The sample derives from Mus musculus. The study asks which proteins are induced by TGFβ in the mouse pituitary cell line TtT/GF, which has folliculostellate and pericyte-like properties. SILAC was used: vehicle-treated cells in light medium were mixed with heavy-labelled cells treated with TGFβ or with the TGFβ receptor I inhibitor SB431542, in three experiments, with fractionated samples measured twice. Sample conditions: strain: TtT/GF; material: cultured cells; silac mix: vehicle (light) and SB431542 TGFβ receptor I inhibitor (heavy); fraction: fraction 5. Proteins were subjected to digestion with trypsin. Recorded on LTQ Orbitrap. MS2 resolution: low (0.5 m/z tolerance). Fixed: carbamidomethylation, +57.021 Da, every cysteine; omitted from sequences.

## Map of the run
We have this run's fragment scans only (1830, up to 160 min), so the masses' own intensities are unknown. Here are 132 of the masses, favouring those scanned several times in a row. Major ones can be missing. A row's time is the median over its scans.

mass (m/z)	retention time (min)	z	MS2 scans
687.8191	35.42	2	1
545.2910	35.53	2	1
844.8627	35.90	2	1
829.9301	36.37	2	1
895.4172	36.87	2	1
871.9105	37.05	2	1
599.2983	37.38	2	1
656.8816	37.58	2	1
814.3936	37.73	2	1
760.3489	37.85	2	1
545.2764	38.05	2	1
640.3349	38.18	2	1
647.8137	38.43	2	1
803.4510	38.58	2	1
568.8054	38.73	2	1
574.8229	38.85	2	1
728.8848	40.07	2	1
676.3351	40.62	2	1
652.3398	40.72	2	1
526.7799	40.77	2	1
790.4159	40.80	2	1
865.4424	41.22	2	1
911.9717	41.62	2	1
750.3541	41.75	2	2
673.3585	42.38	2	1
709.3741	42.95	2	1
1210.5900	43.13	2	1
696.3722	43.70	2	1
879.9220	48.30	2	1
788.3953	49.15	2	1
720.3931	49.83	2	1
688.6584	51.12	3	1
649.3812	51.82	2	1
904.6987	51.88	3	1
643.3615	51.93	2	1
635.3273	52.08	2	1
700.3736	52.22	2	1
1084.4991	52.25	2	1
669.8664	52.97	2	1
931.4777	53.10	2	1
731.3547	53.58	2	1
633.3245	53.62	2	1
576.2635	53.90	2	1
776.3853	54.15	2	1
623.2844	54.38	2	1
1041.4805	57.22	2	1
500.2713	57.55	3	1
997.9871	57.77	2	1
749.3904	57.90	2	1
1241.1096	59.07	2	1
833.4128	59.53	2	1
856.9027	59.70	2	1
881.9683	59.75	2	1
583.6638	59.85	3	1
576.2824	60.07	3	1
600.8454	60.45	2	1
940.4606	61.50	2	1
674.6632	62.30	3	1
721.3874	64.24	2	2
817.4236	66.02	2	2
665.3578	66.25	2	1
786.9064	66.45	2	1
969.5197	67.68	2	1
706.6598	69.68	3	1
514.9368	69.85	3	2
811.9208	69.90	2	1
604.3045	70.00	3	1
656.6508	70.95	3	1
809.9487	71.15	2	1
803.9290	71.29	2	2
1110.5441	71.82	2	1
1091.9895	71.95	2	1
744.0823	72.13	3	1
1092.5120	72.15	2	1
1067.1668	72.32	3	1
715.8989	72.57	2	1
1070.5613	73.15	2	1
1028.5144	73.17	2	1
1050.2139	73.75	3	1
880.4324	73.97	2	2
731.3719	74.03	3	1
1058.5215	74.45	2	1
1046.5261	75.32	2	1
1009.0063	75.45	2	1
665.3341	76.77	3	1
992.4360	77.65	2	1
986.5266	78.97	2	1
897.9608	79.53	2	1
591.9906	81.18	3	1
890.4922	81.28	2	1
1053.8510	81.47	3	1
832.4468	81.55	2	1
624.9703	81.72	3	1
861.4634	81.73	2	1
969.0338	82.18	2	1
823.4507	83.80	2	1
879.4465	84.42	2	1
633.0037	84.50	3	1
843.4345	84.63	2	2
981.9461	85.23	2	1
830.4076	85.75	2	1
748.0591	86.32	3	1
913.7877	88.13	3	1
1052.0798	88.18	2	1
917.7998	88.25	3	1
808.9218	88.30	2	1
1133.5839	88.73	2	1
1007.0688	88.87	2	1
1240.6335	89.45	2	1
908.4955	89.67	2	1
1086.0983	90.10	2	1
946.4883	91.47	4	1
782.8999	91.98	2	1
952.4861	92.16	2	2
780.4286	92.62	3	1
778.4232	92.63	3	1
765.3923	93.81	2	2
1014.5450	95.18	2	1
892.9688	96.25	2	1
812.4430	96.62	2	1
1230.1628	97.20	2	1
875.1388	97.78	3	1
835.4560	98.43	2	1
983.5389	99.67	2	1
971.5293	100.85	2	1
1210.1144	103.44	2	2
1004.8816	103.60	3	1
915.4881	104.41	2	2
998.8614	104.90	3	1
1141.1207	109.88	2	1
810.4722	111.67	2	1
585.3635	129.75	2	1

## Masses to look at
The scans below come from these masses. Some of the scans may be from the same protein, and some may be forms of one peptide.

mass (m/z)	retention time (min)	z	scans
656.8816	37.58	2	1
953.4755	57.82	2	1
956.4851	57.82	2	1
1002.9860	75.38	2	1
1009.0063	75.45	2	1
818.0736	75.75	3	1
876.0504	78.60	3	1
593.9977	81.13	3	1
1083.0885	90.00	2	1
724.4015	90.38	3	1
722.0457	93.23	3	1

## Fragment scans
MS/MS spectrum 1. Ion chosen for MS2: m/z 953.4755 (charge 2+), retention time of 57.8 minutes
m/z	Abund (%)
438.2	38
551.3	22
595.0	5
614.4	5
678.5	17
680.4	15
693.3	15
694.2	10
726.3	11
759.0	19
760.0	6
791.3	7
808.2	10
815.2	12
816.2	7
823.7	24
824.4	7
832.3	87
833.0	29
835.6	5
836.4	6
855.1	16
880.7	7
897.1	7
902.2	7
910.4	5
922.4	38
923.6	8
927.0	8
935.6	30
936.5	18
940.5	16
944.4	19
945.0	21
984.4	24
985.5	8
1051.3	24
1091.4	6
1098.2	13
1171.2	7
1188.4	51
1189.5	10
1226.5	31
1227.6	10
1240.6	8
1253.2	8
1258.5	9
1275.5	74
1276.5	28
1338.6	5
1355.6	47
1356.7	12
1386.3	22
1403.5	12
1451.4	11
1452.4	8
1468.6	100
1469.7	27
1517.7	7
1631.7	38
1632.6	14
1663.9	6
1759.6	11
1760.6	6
Ranked matches:
1. IEFLQSHENQEIYQK [0.99]
Source protein: Importin subunit alpha-5 (Kpna1, Q60960) (or a close relative)
Assigned peaks: 1468.6 is b12 | 832.3 is y13(2+) | 1275.5 is y10 | 1188.4 is y9 | 1355.6 is b11 | 438.2 is y3 | 922.4 is y7 | 1631.7 is b13 | 1226.5 is b10 | 1276.5 is y10 13C | 1469.7 is b12 13C | 1051.3 is y8 | 984.4 is b8 | 551.3 is y4 | 944.4 is parent-H2O(2+) | 759.0 is y12(2+) | 678.5 is b11(2+) | 680.4 is y5 | 693.3 is y11-H2O(2+) | 1632.6 is b13 13C | 1356.7 is b11 13C | 1403.5 is y11 | 1189.5 is y9 13C | 1227.6 is b10 13C | 1258.5 is y10-NH3 | 923.6 is y7 13C | 985.5 is b8 13C | 897.1 is y14(2+) | 791.3 is y6-NH3 | 1663.9 is y13 | 595.0 is y9(2+) | 614.4 is b5-NH3 | 1338.6 is b11-NH3

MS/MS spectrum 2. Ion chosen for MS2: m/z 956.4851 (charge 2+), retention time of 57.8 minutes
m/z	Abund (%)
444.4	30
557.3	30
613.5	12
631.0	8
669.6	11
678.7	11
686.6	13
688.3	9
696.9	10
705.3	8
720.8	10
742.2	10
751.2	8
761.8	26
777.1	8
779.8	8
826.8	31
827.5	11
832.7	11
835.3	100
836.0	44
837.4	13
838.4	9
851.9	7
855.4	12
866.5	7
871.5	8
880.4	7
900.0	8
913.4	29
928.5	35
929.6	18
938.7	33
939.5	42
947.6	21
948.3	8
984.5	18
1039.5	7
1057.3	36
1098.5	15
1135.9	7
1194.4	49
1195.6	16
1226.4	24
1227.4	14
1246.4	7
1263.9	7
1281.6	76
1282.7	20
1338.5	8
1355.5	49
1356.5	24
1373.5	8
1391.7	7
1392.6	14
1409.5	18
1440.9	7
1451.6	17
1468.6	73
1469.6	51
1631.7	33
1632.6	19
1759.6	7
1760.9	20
Relative to scan 1, the neutral mass is about 6.02 Da heavier. The peaks in common include that scan's b8, b10, b11, b12 and b13. Moved by the same mass: that scan's y3 to 444.4, y4 to 557.3, y7 to 928.5, y8 to 1057.3, y9 to 1194.4.
Ranked matches:
1. IEFLQSHENQEIYQK(+6) [0.99]
Source protein: Importin subunit alpha-5 (Kpna1, Q60960) (or a close relative)
Assigned peaks: 835.3 is y13(2+) | 1281.6 is y10 | 1468.6 is b12 | 1469.6 is b12 13C | 1194.4 is y9 | 1355.5 is b11 | 1057.3 is y8 | 928.5 is y7 | 1631.7 is b13 | 444.4 is y3 | 557.3 is y4 | 761.8 is y12(2+) | 1226.4 is b10 | 1356.5 is b11 13C | 947.6 is parent-H2O(2+) | 1282.7 is y10 13C | 1632.6 is b13 13C | 984.5 is b8 | 929.6 is y7 13C | 1409.5 is y11 | 1451.6 is b12-NH3 | 1195.6 is y9 13C | 1098.5 is b9 | 1227.4 is b10 13C | 1392.6 is y11-NH3 | 837.4 is b7-H2O | 855.4 is b7 | 900.0 is y14(2+) | 1338.5 is b11-NH3 | 705.3 is y11(2+) | 880.4 is b14(2+) | 1759.6 is b14 | 1440.9 is a12 | 1039.5 is y8-H2O | 1391.7 is y11-H2O

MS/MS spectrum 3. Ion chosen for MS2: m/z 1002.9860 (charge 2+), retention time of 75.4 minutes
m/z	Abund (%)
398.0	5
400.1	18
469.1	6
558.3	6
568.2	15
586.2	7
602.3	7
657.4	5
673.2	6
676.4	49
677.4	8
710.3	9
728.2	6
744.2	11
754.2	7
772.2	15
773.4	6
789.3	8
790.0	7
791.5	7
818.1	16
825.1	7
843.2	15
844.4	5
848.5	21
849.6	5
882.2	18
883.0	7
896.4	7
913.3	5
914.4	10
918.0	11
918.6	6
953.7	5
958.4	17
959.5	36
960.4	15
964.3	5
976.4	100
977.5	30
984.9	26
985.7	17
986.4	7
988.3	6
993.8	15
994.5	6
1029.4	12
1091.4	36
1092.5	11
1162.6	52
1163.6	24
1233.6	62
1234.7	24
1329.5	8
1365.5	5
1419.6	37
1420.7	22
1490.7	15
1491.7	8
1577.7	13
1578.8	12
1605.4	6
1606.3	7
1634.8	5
Ranked matches:
1. VAAWSAWAADQGDFEKPR [0.99]
Source protein: Epidermal growth factor receptor kinase substrate 8 (Eps8, Q08509)
Assigned peaks: 976.4 is y8 | 1233.6 is y11 | 1162.6 is y10 | 676.4 is y5 | 1419.6 is y12 | 959.5 is y8-NH3 | 1091.4 is y9 | 977.5 is y8 13C | 1163.6 is y10 13C | 1234.7 is y11 13C | 1420.7 is y12 13C | 848.5 is y7 | 400.1 is y3 | 882.2 is y15(2+) | 958.4 is y8-H2O | 960.4 is y8-NH3 13C | 1490.7 is y13 | 568.2 is b6-H2O | 772.2 is b7 | 843.2 is b8 | 993.8 is parent-H2O(2+) | 1577.7 is y14 | 1578.8 is y14 13C | 1029.4 is b10 | 744.2 is a7 | 1092.5 is y9 13C | 918.0 is y16(2+) | 914.4 is b9 | 710.3 is y12(2+) | 677.4 is y5 13C | 1491.7 is y13 13C | 1329.5 is b13 | 789.3 is y14(2+) | 586.2 is b6 | 791.5 is y6 | 896.4 is b9-H2O | 754.2 is b7-H2O | 558.3 is a6 | 844.4 is b8 13C | 953.7 is y17(2+) | 849.6 is y7 13C

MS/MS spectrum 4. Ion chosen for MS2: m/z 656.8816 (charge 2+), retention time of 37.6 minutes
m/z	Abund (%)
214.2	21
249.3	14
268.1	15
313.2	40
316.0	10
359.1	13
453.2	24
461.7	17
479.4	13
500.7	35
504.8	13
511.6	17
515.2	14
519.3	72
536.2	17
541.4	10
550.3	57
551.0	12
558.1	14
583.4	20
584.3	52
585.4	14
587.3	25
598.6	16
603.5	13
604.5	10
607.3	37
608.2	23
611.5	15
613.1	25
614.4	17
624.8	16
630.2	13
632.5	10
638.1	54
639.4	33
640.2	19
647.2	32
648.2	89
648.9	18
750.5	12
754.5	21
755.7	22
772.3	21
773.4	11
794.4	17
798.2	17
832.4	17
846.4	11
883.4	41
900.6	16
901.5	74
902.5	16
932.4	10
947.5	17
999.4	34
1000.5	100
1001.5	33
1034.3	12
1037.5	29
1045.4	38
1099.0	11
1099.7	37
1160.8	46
Ranked matches:
1. VNVVEQEK(+6)IDK(+6) [0.99]
Source protein: Alpha-enolase (Eno1, P17182)
Assigned peaks: 1000.5 is y8 | 648.2 is parent-H2O(2+) | 901.5 is y7 | 550.3 is y9(2+) | 1160.8 is b10 | 313.2 is b3 | 1045.4 is b9 | 607.3 is y10(2+) | 1099.7 is y9 | 500.7 is y8(2+) | 1001.5 is y8 13C | 214.2 is b2 | 772.3 is y6 | 754.5 is y6-H2O | 798.2 is b7 | 902.5 is y7 13C | 268.1 is y2 | 515.2 is y4 | 773.4 is y6 13C | 932.4 is b8 | 541.4 is b5 or y9-H2O(2+)

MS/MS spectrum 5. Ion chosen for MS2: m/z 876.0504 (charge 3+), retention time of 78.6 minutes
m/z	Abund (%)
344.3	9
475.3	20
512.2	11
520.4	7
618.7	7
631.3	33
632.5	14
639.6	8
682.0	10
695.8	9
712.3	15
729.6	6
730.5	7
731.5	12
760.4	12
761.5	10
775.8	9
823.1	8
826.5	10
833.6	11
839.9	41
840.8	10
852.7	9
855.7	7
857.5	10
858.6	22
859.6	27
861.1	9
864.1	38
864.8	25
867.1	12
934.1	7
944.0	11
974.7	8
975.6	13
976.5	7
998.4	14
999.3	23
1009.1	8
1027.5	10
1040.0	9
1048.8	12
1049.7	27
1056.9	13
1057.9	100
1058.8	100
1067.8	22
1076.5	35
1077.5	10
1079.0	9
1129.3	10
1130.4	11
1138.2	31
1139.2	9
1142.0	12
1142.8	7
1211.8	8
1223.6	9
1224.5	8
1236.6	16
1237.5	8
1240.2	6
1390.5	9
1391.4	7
Ranked matches:
1. FGFCPMAAHEEICTTNEGVMYR(+6) [0.99]
Source protein: Fibronectin (Fn1, P11276)
Assigned peaks: 1057.9 is y18(2+) | 864.1 is y14-H2O(2+) | 1076.5 is y9 | 631.3 is y5 | 1138.2 is y19(2+) | 475.3 is y3 | 1236.6 is y10 | 712.3 is a6 | 632.5 is y5 13C | 998.4 is b17(2+) | 975.6 is y8 | 760.4 is y6 | 1142.0 is b20(2+) | 944.0 is y16(2+) | 512.2 is b4 | 1130.4 is b10-H2O | 1077.5 is y9 13C | 826.5 is b14(2+) | 1390.5 is b12 | 344.3 is y2 | 775.8 is b13(2+) | 1223.6 is b21(2+) | 695.8 is b12(2+) | 1237.5 is y10 13C | 1211.8 is y20(2+) | 639.6 is b11(2+) | 934.1 is b16(2+) | 618.7 is y10(2+) | 976.5 is y8 13C | 1391.4 is b12 13C | 1240.2 is y21(2+)

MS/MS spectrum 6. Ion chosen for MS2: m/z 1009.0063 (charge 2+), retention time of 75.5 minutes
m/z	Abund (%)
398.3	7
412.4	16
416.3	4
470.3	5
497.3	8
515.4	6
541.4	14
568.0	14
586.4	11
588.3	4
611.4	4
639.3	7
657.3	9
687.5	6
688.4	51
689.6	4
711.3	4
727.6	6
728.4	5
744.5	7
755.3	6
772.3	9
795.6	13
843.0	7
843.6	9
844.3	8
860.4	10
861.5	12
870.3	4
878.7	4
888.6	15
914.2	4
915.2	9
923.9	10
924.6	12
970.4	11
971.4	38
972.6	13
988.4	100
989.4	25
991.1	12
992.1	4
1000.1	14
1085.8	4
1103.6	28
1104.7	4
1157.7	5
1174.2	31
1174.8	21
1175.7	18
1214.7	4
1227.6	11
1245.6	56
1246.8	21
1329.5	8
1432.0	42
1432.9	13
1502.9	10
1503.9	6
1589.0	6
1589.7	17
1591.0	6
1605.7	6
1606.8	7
Against scan 3, this peptide measures about 12.04 Da heavier. The peaks in common include that scan's b6, b7, b8 and b13. Shifted by that mass: that scan's y3 to 412.4, y5 to 688.4, y7 to 860.4, y8 to 988.4, y9 to 1103.6.
Ranked matches:
1. VAAWSAWAADQGDFEK(+6)PR(+6) [0.99]
Source protein: Epidermal growth factor receptor kinase substrate 8 (Eps8, Q08509)
Assigned peaks: 988.4 is y8 | 1245.6 is y11 | 688.4 is y5 | 1432.0 is y12 | 1174.2 is y10 | 1103.6 is y9 | 989.4 is y8 13C | 1246.8 is y11 13C | 1589.7 is y14 | 412.4 is y3 | 888.6 is y15(2+) | 541.4 is y4 | 1000.1 is parent-H2O(2+) | 795.6 is y14(2+) | 1432.9 is y12 13C | 970.4 is y8-H2O | 1227.6 is y11-H2O | 586.4 is b6 | 1502.9 is y13 | 860.4 is y7 | 923.9 is y16(2+) | 915.2 is y16-H2O(2+) | 843.6 is b8 | 772.3 is b7 | 1329.5 is b13 | 497.3 is b5-H2O | 744.5 is a7 | 1606.8 is b15 13C | 1503.9 is y13 13C | 1605.7 is b15 | 515.4 is b5 | 689.6 is y5 13C | 1214.7 is b12 | 1104.7 is y9 13C

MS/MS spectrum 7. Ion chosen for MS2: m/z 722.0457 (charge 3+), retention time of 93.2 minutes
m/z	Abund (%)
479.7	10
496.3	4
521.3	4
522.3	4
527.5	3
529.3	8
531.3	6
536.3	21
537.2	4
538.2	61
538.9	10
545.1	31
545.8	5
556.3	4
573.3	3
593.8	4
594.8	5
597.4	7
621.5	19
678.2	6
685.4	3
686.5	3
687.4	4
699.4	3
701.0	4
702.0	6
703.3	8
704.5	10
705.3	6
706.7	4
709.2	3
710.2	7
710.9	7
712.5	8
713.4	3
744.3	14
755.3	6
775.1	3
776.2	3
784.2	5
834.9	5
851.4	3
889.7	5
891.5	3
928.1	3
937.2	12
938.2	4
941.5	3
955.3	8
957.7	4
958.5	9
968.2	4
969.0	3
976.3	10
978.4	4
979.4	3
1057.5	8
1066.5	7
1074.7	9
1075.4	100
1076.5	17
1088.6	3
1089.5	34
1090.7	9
Ranked matches:
1. K(+6)PVADCVISIPSFFTDAER(+6) [0.99]
Source protein: Heat shock 70 kDa protein 4L (Hspa4l, P48722)
Assigned peaks: 1075.4 is y9 | 538.2 is y9(2+) | 1089.5 is b10 | 545.1 is b10(2+) | 536.3 is b10-H2O(2+) | 1076.5 is y9 13C | 744.3 is y6 | 479.7 is b9-H2O(2+) | 976.3 is b9 | 1090.7 is b10 13C | 1057.5 is y9-H2O | 597.4 is y5 | 496.3 is y4 | 978.4 is y8 | 891.5 is y7 | 979.4 is y8 13C

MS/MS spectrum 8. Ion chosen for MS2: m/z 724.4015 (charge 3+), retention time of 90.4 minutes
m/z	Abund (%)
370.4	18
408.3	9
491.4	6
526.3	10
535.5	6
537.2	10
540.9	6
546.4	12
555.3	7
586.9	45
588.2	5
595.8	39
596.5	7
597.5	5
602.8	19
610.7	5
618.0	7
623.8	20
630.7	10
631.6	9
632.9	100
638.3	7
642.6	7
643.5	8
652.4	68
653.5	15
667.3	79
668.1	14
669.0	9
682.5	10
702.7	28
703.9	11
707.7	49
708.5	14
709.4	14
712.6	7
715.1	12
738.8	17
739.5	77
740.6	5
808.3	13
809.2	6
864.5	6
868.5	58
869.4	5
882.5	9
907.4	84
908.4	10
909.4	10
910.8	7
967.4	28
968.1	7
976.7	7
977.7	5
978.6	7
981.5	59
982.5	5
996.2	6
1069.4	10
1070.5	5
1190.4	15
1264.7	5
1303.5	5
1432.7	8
Ranked matches:
1. TLHVEEVVPSVIEPSFGLGR(+6) [0.99]
Source protein: Glycine--tRNA ligase (Gars1, Q9CZD3)
Assigned peaks: 632.9 is y12(2+) | 907.4 is b8 | 739.5 is y7 | 652.4 is b12(2+) | 981.5 is y9 | 868.5 is y8 | 586.9 is b11-H2O(2+) | 595.8 is b11(2+) | 967.4 is b18(2+) | 623.8 is y12-H2O(2+) | 370.4 is y7(2+) | 1190.4 is b11 | 709.4 is b6 | 808.3 is b7 | 546.4 is b10(2+) | 537.2 is b10-H2O(2+) or y5-H2O | 908.4 is b8 13C | 682.5 is y13(2+) | 882.5 is b16(2+) | 408.3 is y4 | 1432.7 is b13 | 643.5 is b12-H2O(2+) | 555.3 is y5 | 540.9 is y10(2+) | 996.2 is b19(2+) | 491.4 is y9(2+) | 740.6 is y7 13C | 1264.7 is y12 | 869.4 is y8 13C | 982.5 is y9 13C

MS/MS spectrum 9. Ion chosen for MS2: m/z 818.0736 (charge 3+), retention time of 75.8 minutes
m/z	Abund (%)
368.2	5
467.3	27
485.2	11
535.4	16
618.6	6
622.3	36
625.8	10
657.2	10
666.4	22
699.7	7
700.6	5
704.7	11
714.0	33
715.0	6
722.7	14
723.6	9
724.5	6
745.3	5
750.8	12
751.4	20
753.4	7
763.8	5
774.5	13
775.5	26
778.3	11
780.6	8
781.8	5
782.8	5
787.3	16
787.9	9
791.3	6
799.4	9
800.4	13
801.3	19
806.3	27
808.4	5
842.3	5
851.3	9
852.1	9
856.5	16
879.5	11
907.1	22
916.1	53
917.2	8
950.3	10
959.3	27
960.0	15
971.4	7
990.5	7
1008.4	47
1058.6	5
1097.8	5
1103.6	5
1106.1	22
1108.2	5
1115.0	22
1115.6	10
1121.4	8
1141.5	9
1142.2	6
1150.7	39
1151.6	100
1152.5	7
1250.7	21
Ranked matches:
1. DHSYLVHVGLSHEVQENFSVR [0.90]
Source protein: Cytochrome b5 reductase 4 (Cyb5r4, Q3TDX8)
Assigned peaks: 916.1 is b16(2+) | 1008.4 is b9 | 622.3 is y5 | 714.0 is y12-H2O(2+) | 907.1 is b16-H2O(2+) | 666.4 is y11(2+) | 751.4 is y6 or y13(2+) | 801.3 is y14(2+) | 787.3 is b14(2+) | 722.7 is y12(2+) | 485.2 is b4-H2O | 778.3 is b14-H2O(2+) | 879.5 is y7 | 851.3 is b15(2+) | 1121.4 is b10 | 990.5 is b9-H2O | 1103.6 is b10-H2O

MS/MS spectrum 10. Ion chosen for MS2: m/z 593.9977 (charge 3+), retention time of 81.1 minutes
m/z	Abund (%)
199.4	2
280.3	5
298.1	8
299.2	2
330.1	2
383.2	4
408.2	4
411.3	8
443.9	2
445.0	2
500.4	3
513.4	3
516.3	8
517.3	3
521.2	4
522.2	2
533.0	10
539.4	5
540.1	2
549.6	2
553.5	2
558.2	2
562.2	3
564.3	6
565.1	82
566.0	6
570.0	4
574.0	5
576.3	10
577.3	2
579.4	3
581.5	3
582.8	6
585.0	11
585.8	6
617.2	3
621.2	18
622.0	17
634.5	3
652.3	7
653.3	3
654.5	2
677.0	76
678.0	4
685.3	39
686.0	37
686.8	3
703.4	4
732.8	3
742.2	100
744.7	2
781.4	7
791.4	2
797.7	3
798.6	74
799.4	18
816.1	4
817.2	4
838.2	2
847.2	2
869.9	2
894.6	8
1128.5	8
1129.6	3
Ranked matches:
1. SPLLQLPHIEEDNLR(+6) [0.99]
Source protein: Translocation protein SEC63 homolog (Sec63, Q8VHE0)
Assigned peaks: 742.2 is y12(2+) | 798.6 is y13(2+) | 685.3 is y11(2+) | 621.2 is y10(2+) | 533.0 is y13(3+) | 411.3 is b4 | 894.6 is y7 | 1128.5 is y9 or b10 | 298.1 is b3 | 516.3 is y8(2+) | 781.4 is y6 | 539.4 is b5 | 408.2 is y3 | 500.4 is b9(2+) | 443.9 is b8(2+)

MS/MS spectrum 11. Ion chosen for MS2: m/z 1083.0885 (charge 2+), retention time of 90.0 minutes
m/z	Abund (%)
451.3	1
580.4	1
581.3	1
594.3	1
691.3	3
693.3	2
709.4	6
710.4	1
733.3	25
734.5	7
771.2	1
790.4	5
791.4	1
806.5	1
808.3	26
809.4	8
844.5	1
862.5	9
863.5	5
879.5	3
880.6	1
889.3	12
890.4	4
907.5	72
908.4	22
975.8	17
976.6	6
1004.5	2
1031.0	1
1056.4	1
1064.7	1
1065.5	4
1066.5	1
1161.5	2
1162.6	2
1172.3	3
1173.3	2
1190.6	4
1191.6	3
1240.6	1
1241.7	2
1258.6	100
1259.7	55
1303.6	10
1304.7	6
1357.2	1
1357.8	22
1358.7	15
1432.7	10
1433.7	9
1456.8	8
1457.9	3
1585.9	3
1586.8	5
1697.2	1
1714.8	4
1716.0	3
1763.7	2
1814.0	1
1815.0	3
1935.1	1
Against scan 8, this peptide measures about 6.02 Da lighter. Shared peaks include that scan's b6, b7, b8, b11 and b13. Shifted by that mass: scan 8's y7 to 733.3, y8 to 862.5, y12 to 1258.6.
Ranked matches:
1. TLHVEEVVPSVIEPSFGLGR [0.99]
Source protein: Glycine--tRNA ligase (Gars1, Q9CZD3)
Assigned peaks: 1258.6 is y12 | 907.5 is b8 | 1259.7 is y12 13C | 808.3 is b7 | 733.3 is y7 | 908.4 is b8 13C | 1357.8 is y13 | 975.8 is y9 or y18(2+) | 1358.7 is y13 13C | 889.3 is b8-H2O | 1303.6 is b12 | 1432.7 is b13 | 1433.7 is b13 13C | 862.5 is y8 | 809.4 is b7 13C | 1456.8 is y14 | 709.4 is b6 | 1304.7 is b12 13C | 863.5 is y8 13C | 790.4 is b7-H2O | 1190.6 is b11 | 1714.8 is y16 | 890.4 is b8-H2O 13C | 1457.9 is y14 13C | 879.5 is a8 | 1585.9 is y15 | 1191.6 is b11 13C | 691.3 is b6-H2O | 1004.5 is b9 | 1161.5 is y11 | 1241.7 is y12-NH3 | 710.4 is b6 13C | 791.4 is b7-H2O 13C

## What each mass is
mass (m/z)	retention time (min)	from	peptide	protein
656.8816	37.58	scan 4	VNVVEQEK(+6)IDK(+6)	Eno1
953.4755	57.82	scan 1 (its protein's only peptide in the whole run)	IEFLQSHENQEIYQK	Kpna1 (or a close relative) (rests on one peptide)
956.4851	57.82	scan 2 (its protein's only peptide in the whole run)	IEFLQSHENQEIYQK(+6)	Kpna1 (or a close relative) (rests on one peptide)
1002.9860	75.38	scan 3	VAAWSAWAADQGDFEKPR	Eps8
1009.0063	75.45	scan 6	VAAWSAWAADQGDFEK(+6)PR(+6)	Eps8
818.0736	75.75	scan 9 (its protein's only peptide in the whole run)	DHSYLVHVGLSHEVQENFSVR	Cyb5r4 (rests on one peptide)
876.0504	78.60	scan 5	FGFCPMAAHEEICTTNEGVMYR(+6)	Fn1
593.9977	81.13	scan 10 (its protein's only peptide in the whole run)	SPLLQLPHIEEDNLR(+6)	Sec63 (rests on one peptide)
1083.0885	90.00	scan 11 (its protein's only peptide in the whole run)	TLHVEEVVPSVIEPSFGLGR	Gars1 (rests on one peptide)
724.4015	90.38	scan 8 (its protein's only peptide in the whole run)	TLHVEEVVPSVIEPSFGLGR(+6)	Gars1 (rests on one peptide)
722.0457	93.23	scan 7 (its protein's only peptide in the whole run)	K(+6)PVADCVISIPSFFTDAER(+6)	Hspa4l (rests on one peptide)